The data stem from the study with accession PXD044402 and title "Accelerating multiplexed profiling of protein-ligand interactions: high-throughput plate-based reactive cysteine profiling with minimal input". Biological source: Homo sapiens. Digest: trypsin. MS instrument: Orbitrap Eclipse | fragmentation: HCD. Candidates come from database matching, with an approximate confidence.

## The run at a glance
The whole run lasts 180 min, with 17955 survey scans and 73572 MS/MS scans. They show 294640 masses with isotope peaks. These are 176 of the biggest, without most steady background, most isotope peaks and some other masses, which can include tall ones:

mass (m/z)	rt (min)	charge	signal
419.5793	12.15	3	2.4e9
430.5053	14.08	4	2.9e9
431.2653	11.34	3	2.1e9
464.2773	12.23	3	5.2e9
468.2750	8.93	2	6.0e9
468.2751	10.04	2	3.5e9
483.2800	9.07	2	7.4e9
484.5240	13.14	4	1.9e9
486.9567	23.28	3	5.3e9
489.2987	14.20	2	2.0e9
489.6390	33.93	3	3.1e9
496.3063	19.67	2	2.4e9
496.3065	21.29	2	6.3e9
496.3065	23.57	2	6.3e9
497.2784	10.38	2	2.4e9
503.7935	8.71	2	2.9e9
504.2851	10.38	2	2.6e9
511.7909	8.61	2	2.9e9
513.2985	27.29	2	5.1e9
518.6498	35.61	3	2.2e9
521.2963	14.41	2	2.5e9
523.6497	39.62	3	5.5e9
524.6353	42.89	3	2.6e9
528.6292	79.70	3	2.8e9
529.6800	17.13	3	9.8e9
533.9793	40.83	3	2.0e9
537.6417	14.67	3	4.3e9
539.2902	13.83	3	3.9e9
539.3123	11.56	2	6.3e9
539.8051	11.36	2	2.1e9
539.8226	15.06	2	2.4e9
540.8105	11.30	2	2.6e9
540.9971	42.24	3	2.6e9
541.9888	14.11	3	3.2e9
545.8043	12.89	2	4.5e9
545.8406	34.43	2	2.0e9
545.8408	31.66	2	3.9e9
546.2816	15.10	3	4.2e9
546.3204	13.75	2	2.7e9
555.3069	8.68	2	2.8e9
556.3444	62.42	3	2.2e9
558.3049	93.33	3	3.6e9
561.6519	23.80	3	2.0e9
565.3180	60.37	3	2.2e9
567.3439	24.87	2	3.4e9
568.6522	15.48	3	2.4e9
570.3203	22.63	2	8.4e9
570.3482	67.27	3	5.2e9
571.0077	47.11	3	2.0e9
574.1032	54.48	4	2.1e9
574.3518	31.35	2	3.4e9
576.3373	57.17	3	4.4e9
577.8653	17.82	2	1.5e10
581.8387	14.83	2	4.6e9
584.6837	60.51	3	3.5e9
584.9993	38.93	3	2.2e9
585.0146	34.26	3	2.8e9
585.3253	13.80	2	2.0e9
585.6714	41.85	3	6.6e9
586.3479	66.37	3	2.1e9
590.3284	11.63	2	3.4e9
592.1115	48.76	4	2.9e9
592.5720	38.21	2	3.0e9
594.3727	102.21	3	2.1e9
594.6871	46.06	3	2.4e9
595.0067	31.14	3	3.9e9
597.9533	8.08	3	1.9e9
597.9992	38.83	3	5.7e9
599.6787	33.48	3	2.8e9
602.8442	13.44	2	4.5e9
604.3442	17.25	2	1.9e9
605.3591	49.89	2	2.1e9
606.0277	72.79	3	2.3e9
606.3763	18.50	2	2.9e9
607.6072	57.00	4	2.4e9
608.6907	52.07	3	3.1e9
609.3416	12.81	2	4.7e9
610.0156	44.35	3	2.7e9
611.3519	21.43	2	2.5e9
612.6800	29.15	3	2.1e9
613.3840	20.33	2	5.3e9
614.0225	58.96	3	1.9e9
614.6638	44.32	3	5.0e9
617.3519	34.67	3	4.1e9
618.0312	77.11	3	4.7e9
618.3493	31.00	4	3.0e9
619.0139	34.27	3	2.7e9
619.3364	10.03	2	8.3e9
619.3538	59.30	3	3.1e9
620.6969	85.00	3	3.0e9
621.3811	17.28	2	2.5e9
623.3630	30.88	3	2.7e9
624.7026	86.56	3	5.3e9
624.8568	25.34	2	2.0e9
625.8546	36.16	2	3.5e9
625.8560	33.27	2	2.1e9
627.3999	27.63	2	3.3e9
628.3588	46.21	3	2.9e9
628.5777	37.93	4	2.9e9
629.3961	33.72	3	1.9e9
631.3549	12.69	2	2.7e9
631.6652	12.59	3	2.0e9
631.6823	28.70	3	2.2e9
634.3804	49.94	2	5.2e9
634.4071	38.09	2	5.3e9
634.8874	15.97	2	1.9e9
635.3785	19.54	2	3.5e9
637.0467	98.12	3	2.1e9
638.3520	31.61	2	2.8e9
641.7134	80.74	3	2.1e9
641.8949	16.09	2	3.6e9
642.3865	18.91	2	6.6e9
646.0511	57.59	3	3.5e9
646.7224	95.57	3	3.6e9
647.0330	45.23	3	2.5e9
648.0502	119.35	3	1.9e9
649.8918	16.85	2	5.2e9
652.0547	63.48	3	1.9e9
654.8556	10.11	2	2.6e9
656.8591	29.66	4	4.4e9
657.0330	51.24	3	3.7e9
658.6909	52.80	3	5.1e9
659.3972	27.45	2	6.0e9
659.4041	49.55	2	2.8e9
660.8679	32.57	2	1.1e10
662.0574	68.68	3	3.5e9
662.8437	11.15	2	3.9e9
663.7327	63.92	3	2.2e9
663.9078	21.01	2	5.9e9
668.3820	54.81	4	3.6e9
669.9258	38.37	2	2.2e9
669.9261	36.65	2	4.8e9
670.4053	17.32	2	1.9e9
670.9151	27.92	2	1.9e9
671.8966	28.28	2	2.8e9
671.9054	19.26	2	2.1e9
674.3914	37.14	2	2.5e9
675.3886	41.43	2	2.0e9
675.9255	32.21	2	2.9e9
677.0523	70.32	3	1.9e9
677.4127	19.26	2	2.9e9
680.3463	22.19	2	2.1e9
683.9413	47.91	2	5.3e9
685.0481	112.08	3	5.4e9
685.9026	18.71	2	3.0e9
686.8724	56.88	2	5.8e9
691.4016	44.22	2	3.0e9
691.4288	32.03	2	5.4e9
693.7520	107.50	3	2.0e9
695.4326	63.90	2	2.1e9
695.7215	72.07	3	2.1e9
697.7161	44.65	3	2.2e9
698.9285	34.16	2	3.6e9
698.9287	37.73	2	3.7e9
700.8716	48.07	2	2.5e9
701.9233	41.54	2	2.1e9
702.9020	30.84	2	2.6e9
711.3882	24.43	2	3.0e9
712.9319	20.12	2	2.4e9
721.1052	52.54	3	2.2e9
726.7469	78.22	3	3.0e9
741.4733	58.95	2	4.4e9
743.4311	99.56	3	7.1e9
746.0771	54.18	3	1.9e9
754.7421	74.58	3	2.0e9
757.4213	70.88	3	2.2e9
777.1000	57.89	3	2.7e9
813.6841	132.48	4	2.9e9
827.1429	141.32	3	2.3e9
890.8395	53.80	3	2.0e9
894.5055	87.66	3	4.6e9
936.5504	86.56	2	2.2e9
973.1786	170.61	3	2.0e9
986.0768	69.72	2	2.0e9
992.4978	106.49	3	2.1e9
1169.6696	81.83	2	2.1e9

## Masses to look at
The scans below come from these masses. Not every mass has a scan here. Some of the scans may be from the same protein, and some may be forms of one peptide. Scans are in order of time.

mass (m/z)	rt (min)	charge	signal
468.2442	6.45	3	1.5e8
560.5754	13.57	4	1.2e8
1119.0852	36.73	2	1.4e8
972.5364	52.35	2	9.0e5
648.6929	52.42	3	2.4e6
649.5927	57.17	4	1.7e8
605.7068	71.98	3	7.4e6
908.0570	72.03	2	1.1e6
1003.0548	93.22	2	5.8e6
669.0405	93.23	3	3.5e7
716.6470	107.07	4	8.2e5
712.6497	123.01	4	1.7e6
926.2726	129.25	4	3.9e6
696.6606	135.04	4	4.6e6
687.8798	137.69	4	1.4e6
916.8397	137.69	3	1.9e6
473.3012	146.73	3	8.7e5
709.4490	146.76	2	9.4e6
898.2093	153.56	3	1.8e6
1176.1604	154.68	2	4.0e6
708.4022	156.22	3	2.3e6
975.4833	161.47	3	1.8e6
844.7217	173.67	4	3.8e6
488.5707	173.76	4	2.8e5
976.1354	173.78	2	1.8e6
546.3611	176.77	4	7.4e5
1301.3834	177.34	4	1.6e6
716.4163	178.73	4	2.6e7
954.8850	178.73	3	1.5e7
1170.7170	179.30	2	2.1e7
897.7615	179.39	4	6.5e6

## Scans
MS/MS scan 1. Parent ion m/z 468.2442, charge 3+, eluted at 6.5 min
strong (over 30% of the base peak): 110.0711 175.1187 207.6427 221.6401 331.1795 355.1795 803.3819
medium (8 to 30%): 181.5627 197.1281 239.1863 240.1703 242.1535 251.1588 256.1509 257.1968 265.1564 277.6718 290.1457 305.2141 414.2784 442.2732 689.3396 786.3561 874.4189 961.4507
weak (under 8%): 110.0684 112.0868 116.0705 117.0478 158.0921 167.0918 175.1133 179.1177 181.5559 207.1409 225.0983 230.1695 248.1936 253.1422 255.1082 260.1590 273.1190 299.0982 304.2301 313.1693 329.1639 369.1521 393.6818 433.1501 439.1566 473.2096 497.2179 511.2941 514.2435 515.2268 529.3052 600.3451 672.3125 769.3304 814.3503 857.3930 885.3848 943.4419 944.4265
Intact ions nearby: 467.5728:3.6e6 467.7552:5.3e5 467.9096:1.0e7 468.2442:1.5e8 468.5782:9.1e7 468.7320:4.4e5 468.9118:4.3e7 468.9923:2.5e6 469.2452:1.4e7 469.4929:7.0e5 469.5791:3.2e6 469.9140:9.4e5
Ions assigned: nothing assigned
Candidates: unknown

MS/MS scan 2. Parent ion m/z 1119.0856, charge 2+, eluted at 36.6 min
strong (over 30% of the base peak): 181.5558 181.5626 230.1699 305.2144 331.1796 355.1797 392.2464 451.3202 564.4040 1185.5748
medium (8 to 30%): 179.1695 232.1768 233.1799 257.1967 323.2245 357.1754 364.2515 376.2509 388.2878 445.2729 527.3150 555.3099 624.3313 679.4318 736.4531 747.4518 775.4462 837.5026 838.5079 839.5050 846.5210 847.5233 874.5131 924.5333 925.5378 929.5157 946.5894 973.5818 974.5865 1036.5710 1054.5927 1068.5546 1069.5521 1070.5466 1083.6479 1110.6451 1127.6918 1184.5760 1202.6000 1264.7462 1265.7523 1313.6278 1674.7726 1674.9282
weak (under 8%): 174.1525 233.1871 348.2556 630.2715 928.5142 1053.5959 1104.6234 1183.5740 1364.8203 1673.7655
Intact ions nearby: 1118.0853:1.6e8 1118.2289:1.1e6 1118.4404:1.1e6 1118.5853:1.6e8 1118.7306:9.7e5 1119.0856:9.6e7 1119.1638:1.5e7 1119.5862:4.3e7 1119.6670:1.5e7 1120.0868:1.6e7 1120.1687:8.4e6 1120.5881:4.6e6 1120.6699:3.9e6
Ions assigned: 451.32: y1 +K(+304.21); 564.40: y2 +I; 679.43: y3 +D; 736.45: y4 +G; 837.50: y5 +T; 924.53: y6 +S; 1673.77: b12; 1674.77: y12-NH3; 305.21: tag ion; 925.54: y6 iso1
Candidates: {"LK(+304.21)SYC(+57.02)NDQSTGDIK(+304.21)": "almost certain"}
Protein: Hypoxanthine-guanine phosphoribosyltransferase (HPRT1, P00492)

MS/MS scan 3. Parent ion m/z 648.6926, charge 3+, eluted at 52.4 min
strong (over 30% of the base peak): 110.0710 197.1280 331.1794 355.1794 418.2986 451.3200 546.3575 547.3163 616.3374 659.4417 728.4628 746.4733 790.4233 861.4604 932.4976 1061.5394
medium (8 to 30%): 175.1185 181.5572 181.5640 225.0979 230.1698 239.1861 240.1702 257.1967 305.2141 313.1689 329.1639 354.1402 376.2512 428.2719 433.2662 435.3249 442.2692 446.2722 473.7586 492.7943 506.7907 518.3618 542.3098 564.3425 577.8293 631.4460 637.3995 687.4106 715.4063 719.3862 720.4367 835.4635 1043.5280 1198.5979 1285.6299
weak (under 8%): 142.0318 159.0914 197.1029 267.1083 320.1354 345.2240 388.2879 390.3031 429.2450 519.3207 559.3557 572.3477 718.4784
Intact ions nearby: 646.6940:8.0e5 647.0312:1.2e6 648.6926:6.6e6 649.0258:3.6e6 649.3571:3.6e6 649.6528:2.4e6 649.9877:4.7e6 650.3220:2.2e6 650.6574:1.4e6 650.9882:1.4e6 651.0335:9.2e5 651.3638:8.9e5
Ions assigned: 175.12: y1 +R; 345.22: y3 +GL; 446.27: y4 +T; 559.36: y5 +I; 719.39: y6 +C(+57.02); 790.42: y7 +A; 861.46: y8 +A; 932.50: y9 +A; 1061.54: y10 +E; 1198.60: y11 +H; 1285.63: y12 +S; 418.30: b1 +(+304.21)-L; 546.36: b2 +Q; 659.44: b3 +I; 746.47: b4 +S; 442.27: b5++ +H; 506.79: b6++ +E; 542.31: b7++ +A; 577.83: b8++ +A; 429.25: y4-NH3; 1043.53: y10-H2O; 728.46: b4-H2O; 433.27: b5-H2O++; 390.30: a1; 518.36: a2; 631.45: a3; 718.48: a4; 197.10: internal SH-CO; 225.10: internal SH; 267.11: internal HE; 354.14: internal SHE; 110.07: immonium H; 305.21: tag ion
Candidates: {"(+304.21)-LQISHEAAAC(+57.02)ITGLR": "almost certain"}
Protein: ATP-dependent RNA helicase A (DHX9, Q08211)

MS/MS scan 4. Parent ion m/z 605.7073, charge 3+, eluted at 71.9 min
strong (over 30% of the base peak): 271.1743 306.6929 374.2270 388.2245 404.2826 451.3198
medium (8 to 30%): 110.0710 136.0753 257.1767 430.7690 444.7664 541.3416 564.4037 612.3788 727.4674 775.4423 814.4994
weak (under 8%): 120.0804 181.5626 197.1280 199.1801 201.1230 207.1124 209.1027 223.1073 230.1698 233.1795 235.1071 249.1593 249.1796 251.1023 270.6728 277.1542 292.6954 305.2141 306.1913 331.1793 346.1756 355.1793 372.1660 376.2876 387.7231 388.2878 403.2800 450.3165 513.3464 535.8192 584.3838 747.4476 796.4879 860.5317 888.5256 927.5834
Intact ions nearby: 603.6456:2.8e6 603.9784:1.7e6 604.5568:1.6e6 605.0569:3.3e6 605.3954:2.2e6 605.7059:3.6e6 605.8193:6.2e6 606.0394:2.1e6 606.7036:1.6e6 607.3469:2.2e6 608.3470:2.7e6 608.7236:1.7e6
Ions assigned: 451.32: y1 +K(+304.21); 564.40: y2 +L; 727.47: y3 +Y; 814.50: y4 +S; 927.58: y5 +I; 404.28: b1 +(+304.21)-V; 541.34: b2 +H; 271.17: b2++; 612.38: b3 +A; 306.69: b3++; 775.44: b4 +Y; 388.22: b4++; 888.53: b5 +I; 444.77: b5++; 796.49: y4-H2O; 535.82: b7-H2O++; 376.29: a1; 513.35: a2; 584.38: a3; 747.45: a4; 860.53: a5; 201.12: internal IS; 207.11: internal AY-CO; 209.10: internal HA; 223.11: internal SY-CO; 235.11: internal AY; 249.16: internal YI-CO; 251.10: internal SY; 277.15: internal YI; 372.17: internal HAY; 110.07: immonium H; 136.08: immonium Y; 305.21: tag ion
Candidates: {"(+304.21)-VHAYIISYLK(+304.21)": "almost certain"}
Protein: EH domain-containing protein 4 (EHD4, Q9H223) (or a close relative)

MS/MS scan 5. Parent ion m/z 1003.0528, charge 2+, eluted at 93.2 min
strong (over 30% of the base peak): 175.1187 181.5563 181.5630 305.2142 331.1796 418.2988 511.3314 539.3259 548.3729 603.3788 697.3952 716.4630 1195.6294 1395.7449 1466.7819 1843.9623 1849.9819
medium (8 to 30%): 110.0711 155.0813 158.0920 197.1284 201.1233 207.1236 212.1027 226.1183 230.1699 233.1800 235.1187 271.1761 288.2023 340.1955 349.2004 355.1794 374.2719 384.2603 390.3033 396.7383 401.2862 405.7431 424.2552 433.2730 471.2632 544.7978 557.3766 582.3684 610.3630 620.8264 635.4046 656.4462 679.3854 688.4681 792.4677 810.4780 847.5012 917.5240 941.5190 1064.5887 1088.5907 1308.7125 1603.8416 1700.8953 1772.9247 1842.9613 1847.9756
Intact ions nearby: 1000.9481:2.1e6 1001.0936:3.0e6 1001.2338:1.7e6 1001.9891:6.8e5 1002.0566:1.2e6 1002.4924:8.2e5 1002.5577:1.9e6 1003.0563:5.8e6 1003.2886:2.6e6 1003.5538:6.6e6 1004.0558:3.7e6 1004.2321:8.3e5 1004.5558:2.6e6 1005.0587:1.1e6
Ions assigned: 175.12: y1 +R; 288.20: y2 +L; 401.29: y3 +L; 557.38: y5 +GV; 656.45: y6 +V; 917.52: y8 +C(+57.02)T; 1064.59: y9 +F; 1195.63: y10 +M; 1308.71: y11 +I; 1395.74: y12 +S; 1466.78: y13 +A; 1603.84: y14 +H; 539.33: b2 +(+304.21)-PH; 610.36: b3 +A; 697.40: b4 +S; 810.48: b5 +I; 941.52: b6 +M; 1088.59: b7 +F; 544.80: b7++; 158.09: y1-NH3; 271.18: y2-NH3; 384.26: y3-NH3; 679.39: b4-H2O; 792.47: b5-H2O; 374.27: a1; 511.33: a2; 582.37: a3; 201.12: internal SI; 110.07: immonium H; 305.21: tag ion
Candidates: {"(+304.21)-PHASIMFC(+57.02)TVGVLLR": "almost certain"}
Protein: ATP-dependent RNA helicase A (DHX9, Q08211)

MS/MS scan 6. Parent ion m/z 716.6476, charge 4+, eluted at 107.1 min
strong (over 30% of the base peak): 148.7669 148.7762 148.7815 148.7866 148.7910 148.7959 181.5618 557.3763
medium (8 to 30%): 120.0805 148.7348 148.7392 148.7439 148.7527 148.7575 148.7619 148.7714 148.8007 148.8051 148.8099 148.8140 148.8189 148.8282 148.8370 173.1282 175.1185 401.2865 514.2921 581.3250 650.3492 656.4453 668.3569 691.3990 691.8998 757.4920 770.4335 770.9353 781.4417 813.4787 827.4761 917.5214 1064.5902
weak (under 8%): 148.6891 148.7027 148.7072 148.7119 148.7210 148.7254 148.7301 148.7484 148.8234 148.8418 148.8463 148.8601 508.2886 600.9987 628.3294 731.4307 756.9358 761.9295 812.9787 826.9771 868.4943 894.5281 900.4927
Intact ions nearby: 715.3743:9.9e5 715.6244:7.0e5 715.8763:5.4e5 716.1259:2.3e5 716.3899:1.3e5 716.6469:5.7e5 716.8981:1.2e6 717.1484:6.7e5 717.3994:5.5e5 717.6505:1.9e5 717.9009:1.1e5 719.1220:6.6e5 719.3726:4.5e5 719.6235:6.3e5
Relative to scan 5, the neutral mass is about 858.47 Da heavier. Recurring here: that scan's y1, y3, y5, y6, y8 and y9.
Ions assigned: 175.12: y1 +R; 401.29: y3 +LL; 557.38: y5 +GV; 656.45: y6 +V; 757.49: y7 +T; 917.52: y8 +C(+57.02); 1064.59: y9 +F; 581.33: b2 +(+304.21)-FE; 668.36: b3 +S; 781.44: b4 +I; 894.53: b5 +L; 691.40: b9++; 770.43: b11++ +AS; 826.98: b12++ +I; 900.49: b13++ +M(+15.99); 650.35: b3-H2O; 120.08: immonium F; 691.90: b9++ iso1; 770.94: b11++ iso1; 827.48: b12++ iso1
Candidates: {"(+304.21)-FESILPRPHASIM(+15.99)FC(+57.02)TVGVLLR": "almost certain"}
Protein: ATP-dependent RNA helicase A (DHX9, Q08211)

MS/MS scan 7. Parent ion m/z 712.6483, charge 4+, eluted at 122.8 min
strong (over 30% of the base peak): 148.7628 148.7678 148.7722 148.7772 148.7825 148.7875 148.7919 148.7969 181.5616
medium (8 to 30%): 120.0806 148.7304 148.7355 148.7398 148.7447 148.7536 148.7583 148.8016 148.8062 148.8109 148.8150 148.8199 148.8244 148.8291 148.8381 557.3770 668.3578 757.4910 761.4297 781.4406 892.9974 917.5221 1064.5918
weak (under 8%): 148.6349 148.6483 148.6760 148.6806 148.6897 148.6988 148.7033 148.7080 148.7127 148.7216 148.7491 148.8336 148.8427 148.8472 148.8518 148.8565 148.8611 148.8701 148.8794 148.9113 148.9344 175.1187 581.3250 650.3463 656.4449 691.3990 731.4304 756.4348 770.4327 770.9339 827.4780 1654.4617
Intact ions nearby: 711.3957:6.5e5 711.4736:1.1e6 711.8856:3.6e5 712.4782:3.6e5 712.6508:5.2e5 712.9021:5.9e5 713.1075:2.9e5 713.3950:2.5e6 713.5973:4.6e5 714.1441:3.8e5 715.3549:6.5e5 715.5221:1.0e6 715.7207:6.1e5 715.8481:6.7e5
Relative to scan 6, this peptide measures about 16.00 Da lighter. Recurring here: scan 6's b9++, b11++, y1, y5, y6, y7, y8 and y9.
Ions assigned: 175.12: y1 +R; 557.38: y5; 656.44: y6 +V; 757.49: y7 +T; 917.52: y8 +C(+57.02); 1064.59: y9 +F; 581.33: b2 +(+304.21)-FE; 668.36: b3 +S; 781.44: b4 +I; 691.40: b9++; 770.43: b11++ +AS; 650.35: b3-H2O; 761.43: b11-H2O++; 120.08: immonium F; 770.93: b11++ iso1
Candidates: {"(+304.21)-FESILPRPHASIMFC(+57.02)TVGVLLR": "highly likely"}
Protein: ATP-dependent RNA helicase A (DHX9, Q08211)

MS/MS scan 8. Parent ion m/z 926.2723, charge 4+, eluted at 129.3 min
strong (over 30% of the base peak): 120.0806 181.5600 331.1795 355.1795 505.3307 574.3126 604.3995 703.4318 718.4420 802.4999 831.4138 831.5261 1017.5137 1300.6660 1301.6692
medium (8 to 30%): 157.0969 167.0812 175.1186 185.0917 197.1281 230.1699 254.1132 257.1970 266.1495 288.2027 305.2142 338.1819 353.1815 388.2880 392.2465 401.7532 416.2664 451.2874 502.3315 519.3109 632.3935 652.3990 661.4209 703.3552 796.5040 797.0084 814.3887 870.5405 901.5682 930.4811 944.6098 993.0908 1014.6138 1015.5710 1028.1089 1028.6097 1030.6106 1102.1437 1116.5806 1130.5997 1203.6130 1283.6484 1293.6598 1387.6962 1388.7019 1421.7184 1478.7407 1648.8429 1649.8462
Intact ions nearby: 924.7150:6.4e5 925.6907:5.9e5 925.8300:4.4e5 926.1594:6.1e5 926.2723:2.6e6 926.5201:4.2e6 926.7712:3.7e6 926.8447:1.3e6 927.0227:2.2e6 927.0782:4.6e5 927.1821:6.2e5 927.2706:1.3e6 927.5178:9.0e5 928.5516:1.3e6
Ions assigned: 175.12: y1 +R; 661.42: b4; 718.44: b5 +G; 831.53: b6 +L; 944.61: b7 +L; 305.21: tag ion
Candidates: {"(+304.21)-TAALGLLLLC(+57.02)AAAAGAGK(+304.21)AEELHYPLGERR isolated at M+1": "about even"}
Protein: Reticulocalbin-2 (RCN2, Q14257), if the peptide is right

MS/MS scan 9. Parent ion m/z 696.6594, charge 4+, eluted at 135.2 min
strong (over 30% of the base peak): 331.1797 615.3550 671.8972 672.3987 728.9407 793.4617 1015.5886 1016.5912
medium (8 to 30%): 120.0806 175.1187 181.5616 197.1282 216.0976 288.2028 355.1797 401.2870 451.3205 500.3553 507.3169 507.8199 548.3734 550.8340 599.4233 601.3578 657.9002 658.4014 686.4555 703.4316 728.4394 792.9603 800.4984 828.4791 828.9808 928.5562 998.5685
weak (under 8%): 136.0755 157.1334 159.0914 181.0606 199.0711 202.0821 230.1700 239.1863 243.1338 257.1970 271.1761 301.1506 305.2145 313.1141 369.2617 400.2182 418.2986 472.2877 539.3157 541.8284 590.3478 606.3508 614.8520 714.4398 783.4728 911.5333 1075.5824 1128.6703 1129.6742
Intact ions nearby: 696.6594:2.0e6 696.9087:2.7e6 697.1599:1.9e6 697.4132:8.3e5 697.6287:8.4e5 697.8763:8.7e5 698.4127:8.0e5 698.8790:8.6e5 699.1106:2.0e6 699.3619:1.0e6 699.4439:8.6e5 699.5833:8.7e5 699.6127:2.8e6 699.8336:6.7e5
Ions assigned: 175.12: y1 +R; 288.20: y2 +I; 401.29: y3 +I; 500.36: y4 +V; 599.42: y5 +V; 686.46: y6 +S; 800.50: y7 +N; 928.56: y8 +Q; 1015.59: y9 +S; 1128.67: y10 +I; 369.26: b1++ +(+304.21)-K(+304.21); 507.32: b3++ +FE; 550.83: b4++ +S; 615.36: b5++ +E; 671.90: b6++ +I; 728.44: b7++ +L; 792.96: b8++ +E; 828.48: b9++ +A; 271.18: y2-NH3; 783.47: y7-NH3; 911.53: y8-NH3; 998.57: y9-NH3; 541.83: b4-H2O++; 606.35: b5-H2O++; 202.08: internal NS; 216.10: internal SQ; 243.13: internal EI; 301.15: internal NSV; 400.22: internal AISQ; 120.08: immonium F; 305.21: tag ion; 507.82: b3++ iso1; 672.40: b6++ iso1; 728.94: b7++ iso1; 793.46: b8++ iso1; 828.98: b9++ iso1; 1016.59: y9 iso1
Candidates: {"(+304.21)-K(+304.21)FESEILEAISQNSVVIIR": "almost certain"}
Protein: ATP-dependent RNA helicase A (DHX9, Q08211)

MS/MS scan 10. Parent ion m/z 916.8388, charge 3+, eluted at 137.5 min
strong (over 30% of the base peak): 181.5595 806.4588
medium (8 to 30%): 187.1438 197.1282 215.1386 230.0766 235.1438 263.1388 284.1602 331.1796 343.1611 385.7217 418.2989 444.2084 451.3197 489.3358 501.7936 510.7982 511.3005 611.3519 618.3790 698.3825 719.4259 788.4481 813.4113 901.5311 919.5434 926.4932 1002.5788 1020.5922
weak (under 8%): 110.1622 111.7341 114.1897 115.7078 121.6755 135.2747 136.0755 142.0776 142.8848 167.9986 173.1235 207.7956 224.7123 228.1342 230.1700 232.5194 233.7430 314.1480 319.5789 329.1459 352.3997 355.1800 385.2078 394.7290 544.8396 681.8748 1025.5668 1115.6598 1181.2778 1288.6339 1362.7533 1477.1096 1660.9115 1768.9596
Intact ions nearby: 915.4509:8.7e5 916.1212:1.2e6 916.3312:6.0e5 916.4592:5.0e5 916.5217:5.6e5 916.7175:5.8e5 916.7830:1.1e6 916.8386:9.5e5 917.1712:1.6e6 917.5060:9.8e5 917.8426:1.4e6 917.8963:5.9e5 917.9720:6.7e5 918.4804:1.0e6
Ions assigned: 451.32: y1 +K(+304.21); 611.35: y2 +C(+57.02); 698.38: y3 +S; 813.41: y4 +D; 926.49: y5 +I; 1025.57: y6 +V; 418.30: b1 +(+304.21)-I; 489.34: b2 +A; 618.38: b3 +E; 719.43: b4 +T; 806.46: b5 +S; 919.54: b6 +I; 1020.59: b7 +T; 1362.75: b10 +IND; 788.45: b5-H2O; 901.53: b6-H2O; 1002.58: b7-H2O; 1115.66: b8-H2O; 187.14: internal IT-CO; 197.13: internal IT-H2O; 215.14: internal IT; 228.13: internal IN; 230.08: internal ND; 235.14: internal VY-CO; 263.14: internal VY; 329.15: internal NDV; 343.16: internal IND; 444.21: internal TIND; 136.08: immonium Y
Candidates: {"(+304.21)-IAETSITINDVVYVIDSC(+57.02)K(+304.21)": "almost certain"}
Protein: ATP-dependent RNA helicase A (DHX9, Q08211)

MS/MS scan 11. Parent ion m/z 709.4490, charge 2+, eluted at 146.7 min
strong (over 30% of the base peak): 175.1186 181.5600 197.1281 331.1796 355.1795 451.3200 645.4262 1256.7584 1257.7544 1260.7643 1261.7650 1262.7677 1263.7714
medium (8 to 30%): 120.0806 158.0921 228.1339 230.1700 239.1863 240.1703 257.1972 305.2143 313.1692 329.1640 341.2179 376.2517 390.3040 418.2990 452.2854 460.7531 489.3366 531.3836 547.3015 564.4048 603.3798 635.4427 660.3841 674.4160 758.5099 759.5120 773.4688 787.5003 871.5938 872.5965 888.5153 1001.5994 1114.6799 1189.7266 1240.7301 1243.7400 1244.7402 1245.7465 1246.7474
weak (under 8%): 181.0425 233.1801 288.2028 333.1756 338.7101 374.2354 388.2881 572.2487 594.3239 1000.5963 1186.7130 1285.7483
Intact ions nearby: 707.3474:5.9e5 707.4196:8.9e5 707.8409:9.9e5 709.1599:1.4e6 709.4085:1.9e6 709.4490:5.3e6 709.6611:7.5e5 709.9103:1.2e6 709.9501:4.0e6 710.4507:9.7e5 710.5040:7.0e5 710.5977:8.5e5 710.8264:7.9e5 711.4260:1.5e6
Ions assigned: 175.12: y1 +R; 288.20: y2 +L; 547.30: y4 +MQ; 660.38: y5 +L; 773.47: y6 +I; 1000.60: y8 +LN; 418.30: b1 +(+304.21)-L; 531.38: b2 +L; 645.43: b3 +N; 758.51: b4 +I; 871.59: b5 +L; 158.09: y1-NH3; 390.30: a1; 305.21: tag ion
Candidates: {"(+304.21)-LLNILMQLR": "highly likely"}
Protein: SWI/SNF-related matrix-associated actin-dependent regulator of chromatin subfamily A member 1 (SMARCA1, P28370) (or a close relative)

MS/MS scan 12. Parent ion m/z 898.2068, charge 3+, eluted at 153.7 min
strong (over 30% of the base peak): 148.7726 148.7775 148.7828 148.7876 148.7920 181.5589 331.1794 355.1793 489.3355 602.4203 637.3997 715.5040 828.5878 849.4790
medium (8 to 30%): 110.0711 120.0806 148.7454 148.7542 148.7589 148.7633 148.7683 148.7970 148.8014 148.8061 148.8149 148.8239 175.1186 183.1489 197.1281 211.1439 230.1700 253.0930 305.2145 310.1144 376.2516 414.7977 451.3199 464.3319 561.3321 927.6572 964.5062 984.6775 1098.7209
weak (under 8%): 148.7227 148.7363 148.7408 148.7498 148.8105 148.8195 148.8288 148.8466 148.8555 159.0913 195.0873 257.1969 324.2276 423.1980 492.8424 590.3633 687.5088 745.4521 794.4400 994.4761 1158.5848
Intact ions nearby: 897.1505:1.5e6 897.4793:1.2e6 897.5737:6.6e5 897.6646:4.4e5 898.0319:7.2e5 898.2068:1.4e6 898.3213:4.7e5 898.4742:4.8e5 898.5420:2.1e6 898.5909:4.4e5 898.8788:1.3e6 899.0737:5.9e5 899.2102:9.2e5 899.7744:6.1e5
Ions assigned: 451.32: y1 +K(+304.21); 637.40: y2 +W; 849.48: y4 +PD; 964.51: y5 +D; 1158.58: y7 +GH; 376.25: b1 +(+304.21)-A; 489.34: b2 +L; 602.42: b3 +L; 715.50: b4 +I; 828.59: b5 +I; 927.66: b6 +V; 984.68: b7 +G; 1098.72: b8 +N; 687.51: a4; 310.11: internal GHD; 324.23: internal PLL; 423.20: internal LGHD; 110.07: immonium H; 159.09: immonium W; 305.21: tag ion
Candidates: {"(+304.21)-ALLIIVGNPLLLGHDPDWK(+304.21)": "almost certain"}
Protein: Helicase MOV-10 (MOV10, Q9HCE1)

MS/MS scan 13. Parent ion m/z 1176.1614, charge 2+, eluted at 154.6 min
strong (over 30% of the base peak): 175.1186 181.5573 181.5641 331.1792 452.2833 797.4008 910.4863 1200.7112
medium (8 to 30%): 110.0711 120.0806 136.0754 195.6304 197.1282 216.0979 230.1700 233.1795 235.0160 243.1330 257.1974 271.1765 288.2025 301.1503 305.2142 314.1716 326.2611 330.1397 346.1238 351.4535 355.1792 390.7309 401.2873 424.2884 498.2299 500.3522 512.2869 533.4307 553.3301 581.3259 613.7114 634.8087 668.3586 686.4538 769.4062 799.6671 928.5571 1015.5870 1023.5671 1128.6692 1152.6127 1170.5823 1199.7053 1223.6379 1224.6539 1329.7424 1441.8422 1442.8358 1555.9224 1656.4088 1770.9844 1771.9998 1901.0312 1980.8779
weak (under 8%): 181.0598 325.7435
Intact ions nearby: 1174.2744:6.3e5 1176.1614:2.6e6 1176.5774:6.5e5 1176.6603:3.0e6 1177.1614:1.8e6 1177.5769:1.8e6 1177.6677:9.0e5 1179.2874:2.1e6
Against scan 9, this peptide measures about 432.30 Da lighter. Shared peaks include scan 9's y1, y2, y3, y4, y6, y8, y9 and y10.
Ions assigned: 175.12: y1 +R; 288.20: y2 +I; 401.29: y3 +I; 500.35: y4 +V; 686.45: y6 +SV; 928.56: y8 +QN; 1015.59: y9 +S; 1128.67: y10 +I; 1199.71: y11 +A; 1441.84: y13 +LE; 1770.98: y16 +SEI; 452.28: b1 +(+304.21)-F; 581.33: b2 +E; 668.36: b3 +S; 797.40: b4 +E; 910.49: b5 +I; 1023.57: b6 +L; 1152.61: b7 +E; 1223.64: b8 +A; 271.18: y2-NH3; 424.29: a1; 553.33: a2; 769.41: a4; 216.10: internal SQ; 243.13: internal EI; 301.15: internal NSV; 314.17: internal LEA; 330.14: internal SQN; 346.12: internal ESE; 120.08: immonium F; 305.21: tag ion; 1442.84: y13 iso1; 1772.00: y16 iso1
Candidates: {"(+304.21)-FESEILEAISQNSVVIIR": "almost certain"}
Protein: ATP-dependent RNA helicase A (DHX9, Q08211)

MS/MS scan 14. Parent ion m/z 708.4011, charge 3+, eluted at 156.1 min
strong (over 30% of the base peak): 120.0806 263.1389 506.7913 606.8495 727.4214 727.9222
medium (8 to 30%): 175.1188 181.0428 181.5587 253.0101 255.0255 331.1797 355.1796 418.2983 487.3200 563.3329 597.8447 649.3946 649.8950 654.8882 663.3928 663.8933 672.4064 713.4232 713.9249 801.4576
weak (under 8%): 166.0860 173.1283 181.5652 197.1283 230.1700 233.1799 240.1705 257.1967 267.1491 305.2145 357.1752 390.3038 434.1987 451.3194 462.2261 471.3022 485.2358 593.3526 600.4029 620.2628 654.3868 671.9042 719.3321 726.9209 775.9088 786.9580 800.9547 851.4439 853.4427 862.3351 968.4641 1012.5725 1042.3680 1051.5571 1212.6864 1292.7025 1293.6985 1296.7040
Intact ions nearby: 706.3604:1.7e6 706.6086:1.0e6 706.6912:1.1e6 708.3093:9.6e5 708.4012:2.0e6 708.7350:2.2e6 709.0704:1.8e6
Ions assigned: 166.09: y1 +F; 263.14: y2 +P; 1012.57: b3 +(+304.21)-K(+304.21)C(+57.02)D; 506.79: b3++; 563.33: b4++ +I; 1212.69: b5 +S; 606.85: b5++; 663.39: b6++ +L; 727.42: b7++ +Q; 800.95: b8++ +F; 597.84: b5-H2O++; 654.39: b6-H2O++; 120.08: immonium F; 305.21: tag ion; 663.89: b6++ iso1; 727.92: b7++ iso1
Candidates: {"(+304.21)-K(+304.21)C(+57.02)DISLQFFLPF": "almost certain"}
Protein: X-ray repair cross-complementing protein 5 (XRCC5, P13010)

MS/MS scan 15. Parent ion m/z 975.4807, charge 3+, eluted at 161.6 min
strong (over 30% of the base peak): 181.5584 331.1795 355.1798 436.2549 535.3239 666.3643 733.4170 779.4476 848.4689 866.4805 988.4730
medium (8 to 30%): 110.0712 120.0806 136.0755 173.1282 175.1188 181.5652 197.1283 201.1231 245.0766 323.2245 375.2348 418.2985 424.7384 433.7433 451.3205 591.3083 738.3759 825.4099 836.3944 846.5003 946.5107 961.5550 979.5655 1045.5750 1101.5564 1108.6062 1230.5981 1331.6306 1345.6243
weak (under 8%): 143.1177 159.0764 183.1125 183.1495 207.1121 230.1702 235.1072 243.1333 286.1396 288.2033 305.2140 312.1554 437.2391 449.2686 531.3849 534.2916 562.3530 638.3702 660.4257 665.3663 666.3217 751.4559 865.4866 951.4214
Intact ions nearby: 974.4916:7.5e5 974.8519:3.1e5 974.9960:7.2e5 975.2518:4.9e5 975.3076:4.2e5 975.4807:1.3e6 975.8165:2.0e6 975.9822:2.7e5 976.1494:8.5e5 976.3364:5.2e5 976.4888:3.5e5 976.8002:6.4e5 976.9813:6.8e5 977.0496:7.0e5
Ions assigned: 175.12: y1 +R; 288.20: y2 +L; 375.23: y3 +S; 591.31: y5 +SE; 738.38: y6 +F; 825.41: y7 +S; 988.47: y8 +Y; 1101.56: y9 +I; 1230.60: y10 +E; 1345.62: y11 +D; 436.25: b1 +(+304.21)-M; 535.32: b2 +V; 666.36: b3 +M; 779.45: b4 +I; 866.48: b5 +S; 979.57: b6 +L; 1108.61: b7 +E; 848.47: b5-H2O; 961.56: b6-H2O; 638.37: a3; 751.46: a4; 173.13: internal IS-CO; 183.11: internal IS-H2O; 201.12: internal IS; 207.11: internal SF-CO; 235.11: internal SF; 243.13: internal LE; 245.08: internal ED; 286.14: internal DGL; 120.08: immonium F; 136.08: immonium Y; 305.21: tag ion
Candidates: {"(+304.21)-MVMISLEGEDGLDEIYSFSESLR": "almost certain"}
Protein: X-ray repair cross-complementing protein 5 (XRCC5, P13010)

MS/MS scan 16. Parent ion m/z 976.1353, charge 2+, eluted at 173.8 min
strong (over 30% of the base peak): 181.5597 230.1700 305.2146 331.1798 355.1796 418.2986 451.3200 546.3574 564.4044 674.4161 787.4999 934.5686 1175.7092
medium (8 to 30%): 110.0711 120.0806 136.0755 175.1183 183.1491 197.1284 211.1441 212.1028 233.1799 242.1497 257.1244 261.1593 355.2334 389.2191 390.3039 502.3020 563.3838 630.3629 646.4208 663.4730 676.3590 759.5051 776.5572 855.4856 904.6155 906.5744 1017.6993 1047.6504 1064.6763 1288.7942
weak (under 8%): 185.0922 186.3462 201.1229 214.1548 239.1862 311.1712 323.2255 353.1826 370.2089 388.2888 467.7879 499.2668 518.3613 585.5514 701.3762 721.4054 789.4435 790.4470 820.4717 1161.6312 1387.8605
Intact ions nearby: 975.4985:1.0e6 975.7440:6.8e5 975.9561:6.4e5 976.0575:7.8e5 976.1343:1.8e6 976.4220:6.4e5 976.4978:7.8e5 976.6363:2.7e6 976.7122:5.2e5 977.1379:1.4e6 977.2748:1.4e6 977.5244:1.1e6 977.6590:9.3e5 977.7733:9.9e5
Ions assigned: 451.32: y1 +K(+304.21); 564.40: y2 +L; 663.47: y3 +V; 776.56: y4 +L; 904.62: y5 +Q; 1017.70: y6 +I; 418.30: b1 +(+304.21)-L; 546.36: b2 +Q; 674.42: b3 +Q; 787.50: b4 +L; 934.57: b5 +F; 1047.65: b6 +I; 1175.71: b7 +Q; 1288.79: b8 +L; 1387.86: b9 +V; 390.30: a1; 518.36: a2; 646.42: a3; 759.51: a4; 906.57: a5; 214.15: internal QL-CO; 242.15: internal QL; 257.12: internal QQ; 261.16: internal LF; 355.23: internal IQL; 370.21: internal QQL; 389.22: internal QLF; 502.30: internal QLFI; 120.08: immonium F; 305.21: tag ion
Candidates: {"(+304.21)-LQQLFIQLVLK(+304.21)": "almost certain"}
Protein: Unconventional myosin-Id (MYO1D, O94832)

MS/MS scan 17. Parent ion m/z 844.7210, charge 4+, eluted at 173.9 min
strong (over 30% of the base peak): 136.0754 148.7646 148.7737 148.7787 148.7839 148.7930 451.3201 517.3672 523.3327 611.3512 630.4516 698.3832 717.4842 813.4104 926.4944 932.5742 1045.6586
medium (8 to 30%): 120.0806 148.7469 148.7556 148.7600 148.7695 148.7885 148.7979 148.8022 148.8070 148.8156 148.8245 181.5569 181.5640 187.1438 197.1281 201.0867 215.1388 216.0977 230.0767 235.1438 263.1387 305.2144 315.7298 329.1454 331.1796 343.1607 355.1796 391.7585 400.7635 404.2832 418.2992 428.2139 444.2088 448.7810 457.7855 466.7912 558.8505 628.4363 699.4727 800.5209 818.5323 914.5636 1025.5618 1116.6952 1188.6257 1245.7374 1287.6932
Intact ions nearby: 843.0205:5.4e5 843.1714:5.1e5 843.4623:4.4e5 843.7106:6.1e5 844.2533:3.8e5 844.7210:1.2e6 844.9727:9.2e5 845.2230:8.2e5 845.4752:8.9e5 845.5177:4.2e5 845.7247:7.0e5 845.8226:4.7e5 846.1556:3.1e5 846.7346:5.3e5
Against scan 10, the neutral mass is about 627.36 Da heavier. Recurring here: scan 10's y1, y2, y3, y4, y5 and y6. Moved by the same mass: scan 10's b1 to 1045.66 (b7 here), b2 to 1116.70 (b8 here), b3 to 1245.74 (b9 here).
Ions assigned: 451.32: y1 +K(+304.21); 611.35: y2 +C(+57.02); 698.38: y3 +S; 813.41: y4 +D; 926.49: y5 +I; 1025.56: y6 +V; 1188.63: y7 +Y; 1287.69: y8 +V; 404.28: b1 +(+304.21)-V; 517.37: b2 +I; 630.45: b3 +L; 717.48: b4 +S; 818.53: b5 +T; 932.57: b6 +N; 1045.66: b7 +I; 1116.70: b8 +A; 1245.74: b9 +E; 699.47: b4-H2O; 800.52: b5-H2O; 914.56: b6-H2O; 187.14: internal IT-CO; 197.13: internal IT-H2O; 201.09: internal AE; 215.14: internal IT; 216.10: internal TN; 230.08: internal ND; 235.14: internal VY-CO; 263.14: internal VY; 329.15: internal NDV; 343.16: internal IND; 428.21: internal NIAE; 444.21: internal TIND; 136.08: immonium Y; 305.21: tag ion
Candidates: {"(+304.21)-VILSTNIAETSITINDVVYVIDSC(+57.02)K(+304.21)": "almost certain"}
Protein: ATP-dependent RNA helicase A (DHX9, Q08211)

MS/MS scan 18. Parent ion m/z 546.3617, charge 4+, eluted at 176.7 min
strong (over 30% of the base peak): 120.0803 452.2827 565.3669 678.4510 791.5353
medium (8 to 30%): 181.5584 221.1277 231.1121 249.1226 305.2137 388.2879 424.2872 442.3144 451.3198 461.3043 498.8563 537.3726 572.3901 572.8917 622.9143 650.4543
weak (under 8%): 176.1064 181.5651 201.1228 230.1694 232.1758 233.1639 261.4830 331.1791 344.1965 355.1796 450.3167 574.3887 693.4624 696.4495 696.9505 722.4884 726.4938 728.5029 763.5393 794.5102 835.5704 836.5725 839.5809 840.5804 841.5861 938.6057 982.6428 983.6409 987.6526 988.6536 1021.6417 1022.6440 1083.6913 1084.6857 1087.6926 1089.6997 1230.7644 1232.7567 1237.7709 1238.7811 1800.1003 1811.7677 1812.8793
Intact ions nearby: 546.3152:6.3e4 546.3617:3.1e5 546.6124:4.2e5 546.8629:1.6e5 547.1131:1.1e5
Ions assigned: 451.32: y1 +K(+304.21); 442.31: y2++ +K(+304.21); 498.86: y3++ +L; 572.39: y4++ +F; 622.91: y5++ +T; 696.45: y6++ +F; 452.28: b1 +(+304.21)-F; 565.37: b2 +L; 678.45: b3 +L; 791.54: b4 +L; 938.61: b5 +F; 1021.64: b6-H2O; 424.29: a1; 537.37: a2; 650.45: a3; 763.54: a4; 221.13: internal FT-CO; 231.11: internal FT-H2O; 249.12: internal FT; 693.46: internal FLK(+304.21); 794.51: internal TFLK(+304.21); 120.08: immonium F; 305.21: tag ion; 572.89: y4++ iso1; 696.95: y6++ iso1
Candidates: {"(+304.21)-FLLLFTFLK(+304.21)K(+304.21)": "almost certain"}
Protein: ATP-dependent RNA helicase DDX18 (DDX18, Q9NVP1)

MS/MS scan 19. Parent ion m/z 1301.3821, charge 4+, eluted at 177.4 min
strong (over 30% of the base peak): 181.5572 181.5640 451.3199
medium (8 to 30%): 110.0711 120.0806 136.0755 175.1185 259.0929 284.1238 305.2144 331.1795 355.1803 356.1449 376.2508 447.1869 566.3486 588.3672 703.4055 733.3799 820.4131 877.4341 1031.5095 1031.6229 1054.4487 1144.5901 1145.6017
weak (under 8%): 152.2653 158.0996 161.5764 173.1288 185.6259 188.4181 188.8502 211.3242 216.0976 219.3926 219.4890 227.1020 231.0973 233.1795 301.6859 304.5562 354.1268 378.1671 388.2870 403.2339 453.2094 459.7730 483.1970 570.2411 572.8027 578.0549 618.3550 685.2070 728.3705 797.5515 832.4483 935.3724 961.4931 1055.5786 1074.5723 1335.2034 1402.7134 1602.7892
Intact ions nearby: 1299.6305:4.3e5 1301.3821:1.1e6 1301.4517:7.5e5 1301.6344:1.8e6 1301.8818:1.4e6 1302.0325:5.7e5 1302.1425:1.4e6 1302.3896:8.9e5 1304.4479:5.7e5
Ions assigned: 451.32: y1 +K(+304.21); 566.35: y2 +D; 703.41: y3 +H; 832.45: y4 +E; 961.49: y5 +E; 1074.57: y6 +L; 1145.60: y7 +A; 1402.71: y9 +QE; 376.25: b1 +(+304.21)-A; 618.36: b3 +NQ; 733.38: b4 +D; 820.41: b5 +S; 877.43: b6 +G; 1031.51: b8 +PG; 1144.59: b9 +L; 1602.79: b13; 356.14: internal PEE; 378.17: internal VDY; 570.24: internal PEEVD; 110.07: immonium H; 120.08: immonium F; 136.08: immonium Y; 305.21: tag ion
Candidates: {"(+304.21)-ANQDSGPGLSLEEFIAFEHPEEVDYMTEFVIQEALEEHDK(+304.21) isolated at M+1": "highly likely"}
Protein: Reticulocalbin-2 (RCN2, Q14257)

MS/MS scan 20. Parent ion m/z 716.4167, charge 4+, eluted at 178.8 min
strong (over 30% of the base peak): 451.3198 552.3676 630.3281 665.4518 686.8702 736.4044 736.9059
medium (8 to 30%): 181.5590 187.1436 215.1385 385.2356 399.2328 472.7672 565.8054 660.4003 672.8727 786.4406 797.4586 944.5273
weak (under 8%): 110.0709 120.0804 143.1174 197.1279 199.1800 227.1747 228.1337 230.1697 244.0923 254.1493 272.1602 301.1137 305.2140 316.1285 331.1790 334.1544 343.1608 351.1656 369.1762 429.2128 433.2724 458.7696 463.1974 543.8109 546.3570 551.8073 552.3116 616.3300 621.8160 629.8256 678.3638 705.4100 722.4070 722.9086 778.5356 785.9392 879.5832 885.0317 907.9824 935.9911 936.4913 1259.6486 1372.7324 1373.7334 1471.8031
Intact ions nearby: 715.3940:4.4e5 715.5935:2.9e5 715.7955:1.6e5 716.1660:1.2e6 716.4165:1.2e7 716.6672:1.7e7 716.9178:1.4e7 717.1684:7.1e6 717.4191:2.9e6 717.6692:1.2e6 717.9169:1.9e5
Ions assigned: 451.32: y1 +K(+304.21); 552.37: y2 +T; 665.45: y3 +I; 778.54: y4 +L; 879.58: y5 +T; 433.27: b1 +(+304.21)-Q; 546.36: b2 +L; 660.40: b3 +N; 797.46: b4 +H; 399.23: b4++; 944.53: b5 +F; 472.77: b5++; 565.81: b6++ +W; 1259.65: b7 +E; 630.33: b7++; 1372.73: b8 +I; 686.87: b8++; 1471.80: b9 +V; 736.40: b9++; 785.94: b10++ +V; 935.99: b13++ +QDG; 621.82: b7-NH3++; 187.14: internal IT-CO; 197.13: internal IT-H2O; 199.18: internal LI-CO; 215.14: internal IT; 227.17: internal LI; 228.13: internal LN; 244.09: internal QD; 254.15: internal GIT-H2O; 272.16: internal GIT; 301.11: internal QDG; 316.13: internal WE; 334.15: internal FW; 343.16: internal VQD; 429.21: internal WEI; 463.20: internal FWE; 110.07: immonium H; 120.08: immonium F; 305.21: tag ion; 736.91: b9++ iso1; 786.44: b10++ iso1; 936.49: b13++ iso1; 1373.73: b8 iso1
Candidates: {"(+304.21)-QLNHFWEIVVQDGITLITK(+304.21)": "almost certain"}
Protein: X-ray repair cross-complementing protein 5 (XRCC5, P13010)

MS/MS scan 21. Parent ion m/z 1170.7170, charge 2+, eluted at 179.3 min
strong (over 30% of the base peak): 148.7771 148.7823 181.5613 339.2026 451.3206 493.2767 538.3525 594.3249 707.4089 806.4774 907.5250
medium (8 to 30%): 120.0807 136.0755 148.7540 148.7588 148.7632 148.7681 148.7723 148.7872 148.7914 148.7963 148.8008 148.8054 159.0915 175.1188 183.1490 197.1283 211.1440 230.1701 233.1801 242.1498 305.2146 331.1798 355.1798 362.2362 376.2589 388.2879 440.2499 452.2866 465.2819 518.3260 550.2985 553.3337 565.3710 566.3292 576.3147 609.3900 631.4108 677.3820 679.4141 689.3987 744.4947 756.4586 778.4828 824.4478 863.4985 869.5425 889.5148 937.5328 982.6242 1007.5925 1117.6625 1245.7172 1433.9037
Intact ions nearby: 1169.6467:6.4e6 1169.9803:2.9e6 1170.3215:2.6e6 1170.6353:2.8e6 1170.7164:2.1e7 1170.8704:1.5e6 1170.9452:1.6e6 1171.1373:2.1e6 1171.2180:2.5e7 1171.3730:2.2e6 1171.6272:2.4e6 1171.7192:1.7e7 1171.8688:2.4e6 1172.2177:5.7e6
Ions assigned: 451.32: y1 +K(+304.21); 538.35: y2 +S; 609.39: y3 +A; 756.46: y4 +F; 869.54: y5 +L; 982.62: y6 +L; 1433.90: y10; 362.24: b1 +(+304.21)-G; 493.28: b2 +M; 594.32: b3 +T; 707.41: b4 +L; 806.48: b5 +V; 907.53: b6 +T; 1117.66: b8 +PL; 1245.72: b9 +Q; 576.31: b3-H2O; 689.40: b4-H2O; 889.51: b6-H2O; 465.28: a2; 566.33: a3; 679.41: a4; 778.48: a5; 183.15: internal PL-CO; 211.14: internal PL; 242.15: internal LQ; 339.20: internal PLQ; 440.25: internal TPLQ; 452.29: internal PLQL; 565.37: internal PLQLL; 120.08: immonium F; 305.21: tag ion
Candidates: {"(+304.21)-GMTLVTPLQLLLFASK(+304.21)": "almost certain"}
Protein: ATP-dependent RNA helicase A (DHX9, Q08211)

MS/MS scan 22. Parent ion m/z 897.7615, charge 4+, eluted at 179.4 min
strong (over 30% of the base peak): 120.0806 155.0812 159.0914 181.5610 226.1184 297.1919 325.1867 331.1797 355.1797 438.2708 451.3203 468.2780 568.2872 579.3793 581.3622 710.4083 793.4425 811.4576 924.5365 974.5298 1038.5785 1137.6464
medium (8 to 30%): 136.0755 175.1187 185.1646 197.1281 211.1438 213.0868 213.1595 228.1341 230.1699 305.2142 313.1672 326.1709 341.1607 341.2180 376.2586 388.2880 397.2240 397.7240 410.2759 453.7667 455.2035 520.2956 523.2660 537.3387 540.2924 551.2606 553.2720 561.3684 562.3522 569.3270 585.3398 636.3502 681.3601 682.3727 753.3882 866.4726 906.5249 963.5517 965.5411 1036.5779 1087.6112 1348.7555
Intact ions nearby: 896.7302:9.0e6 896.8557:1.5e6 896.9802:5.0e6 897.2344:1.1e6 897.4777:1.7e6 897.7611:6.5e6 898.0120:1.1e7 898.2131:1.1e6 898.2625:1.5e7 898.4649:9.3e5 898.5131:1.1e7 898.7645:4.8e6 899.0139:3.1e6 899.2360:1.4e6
Ions assigned: 451.32: y1 +K(+304.21); 579.38: y2 +Q; 974.53: y5 +YTM; 1087.61: y6 +I; 468.28: b1 +(+304.21)-Y; 581.36: b2 +I; 710.41: b3 +E; 811.46: b4 +T; 924.54: b5 +L; 1038.58: b6 +N; 1137.65: b7 +V; 561.37: y2-H2O; 562.35: y2-NH3; 397.72: y4-NH3++; 793.44: b4-H2O; 906.52: b5-H2O; 155.08: internal PG; 185.16: internal VL-CO; 197.13: internal VP; 211.14: internal LP; 213.16: internal VL; 226.12: internal PGA; 228.13: internal LN; 325.19: internal VPGA; 341.16: internal PGW; 341.22: internal NLI; 438.27: internal PGAVL; 455.20: internal PGWN; 537.34: internal PGAVLV; 568.29: internal PGWNL; 120.08: immonium F; 136.08: immonium Y; 159.09: immonium W; 305.21: tag ion
Candidates: {"(+304.21)-YIETLNVPGAVLVFLPGWNLIYTMQK(+304.21)": "highly likely"}
Protein: ATP-dependent RNA helicase A (DHX9, Q08211)

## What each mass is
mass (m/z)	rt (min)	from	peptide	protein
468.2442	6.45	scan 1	unknown	-
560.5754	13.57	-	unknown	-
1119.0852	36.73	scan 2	LK(+304.21)SYC(+57.02)NDQSTGDIK(+304.21)	HPRT1
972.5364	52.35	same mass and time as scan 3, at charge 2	(+304.21)-LQISHEAAAC(+57.02)ITGLR	DHX9
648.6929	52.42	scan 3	(+304.21)-LQISHEAAAC(+57.02)ITGLR	DHX9
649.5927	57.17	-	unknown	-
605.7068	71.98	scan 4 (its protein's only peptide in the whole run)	(+304.21)-VHAYIISYLK(+304.21)	EHD4 (or a close relative) (rests on one peptide)
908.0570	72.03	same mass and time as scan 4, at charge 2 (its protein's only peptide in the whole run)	(+304.21)-VHAYIISYLK(+304.21)	EHD4 (or a close relative) (rests on one peptide)
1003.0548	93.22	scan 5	(+304.21)-PHASIMFC(+57.02)TVGVLLR	DHX9
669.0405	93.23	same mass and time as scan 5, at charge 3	(+304.21)-PHASIMFC(+57.02)TVGVLLR	DHX9
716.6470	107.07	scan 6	(+304.21)-FESILPRPHASIM(+15.99)FC(+57.02)TVGVLLR	DHX9
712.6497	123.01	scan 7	(+304.21)-FESILPRPHASIMFC(+57.02)TVGVLLR	DHX9
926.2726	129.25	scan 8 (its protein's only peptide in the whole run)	(+304.21)-TAALGLLLLC(+57.02)AAAAGAGK(+304.21)AEELHYPLGERR isolated at M+1 (uncertain)	RCN2, if the peptide is right (rests on one peptide)
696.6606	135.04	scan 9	(+304.21)-K(+304.21)FESEILEAISQNSVVIIR	DHX9
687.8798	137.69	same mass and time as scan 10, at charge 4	(+304.21)-IAETSITINDVVYVIDSC(+57.02)K(+304.21)	DHX9
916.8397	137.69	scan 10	(+304.21)-IAETSITINDVVYVIDSC(+57.02)K(+304.21)	DHX9
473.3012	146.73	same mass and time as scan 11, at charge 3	(+304.21)-LLNILMQLR	SMARCA1 (or a close relative)
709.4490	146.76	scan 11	(+304.21)-LLNILMQLR	SMARCA1 (or a close relative)
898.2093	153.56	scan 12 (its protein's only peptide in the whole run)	(+304.21)-ALLIIVGNPLLLGHDPDWK(+304.21)	MOV10 (rests on one peptide)
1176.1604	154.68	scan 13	(+304.21)-FESEILEAISQNSVVIIR	DHX9
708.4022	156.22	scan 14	(+304.21)-K(+304.21)C(+57.02)DISLQFFLPF	XRCC5
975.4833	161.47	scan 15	(+304.21)-MVMISLEGEDGLDEIYSFSESLR	XRCC5
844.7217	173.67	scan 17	(+304.21)-VILSTNIAETSITINDVVYVIDSC(+57.02)K(+304.21)	DHX9
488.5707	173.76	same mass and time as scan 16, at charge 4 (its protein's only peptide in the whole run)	(+304.21)-LQQLFIQLVLK(+304.21)	MYO1D (rests on one peptide)
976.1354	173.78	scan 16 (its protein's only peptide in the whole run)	(+304.21)-LQQLFIQLVLK(+304.21)	MYO1D (rests on one peptide)
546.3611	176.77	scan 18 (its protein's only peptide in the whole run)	(+304.21)-FLLLFTFLK(+304.21)K(+304.21)	DDX18 (rests on one peptide)
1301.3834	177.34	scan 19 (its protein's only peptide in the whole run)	(+304.21)-ANQDSGPGLSLEEFIAFEHPEEVDYMTEFVIQEALEEHDK(+304.21) isolated at M+1	RCN2 (rests on one peptide)
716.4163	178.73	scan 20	(+304.21)-QLNHFWEIVVQDGITLITK(+304.21)	XRCC5
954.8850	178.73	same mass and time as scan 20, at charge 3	(+304.21)-QLNHFWEIVVQDGITLITK(+304.21)	XRCC5
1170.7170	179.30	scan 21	(+304.21)-GMTLVTPLQLLLFASK(+304.21)	DHX9
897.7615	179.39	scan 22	(+304.21)-YIETLNVPGAVLVFLPGWNLIYTMQK(+304.21)	DHX9

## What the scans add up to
- Scans 3, 5, 6, 7, 9, 10, 13, 17, 21 and 22: 9 peptides of ATP-dependent RNA helicase A (DHX9, Q08211). These scans cover residues 392-410, 475-496, 643-668, 709-733, 1058-1073 and 1090-1104 of its 1270 residues.
- Scans 14, 15 and 20: 3 peptides of X-ray repair cross-complementing protein 5 (XRCC5, P13010). These scans cover residues 156-167, 210-232 and 670-688 of its 732 residues.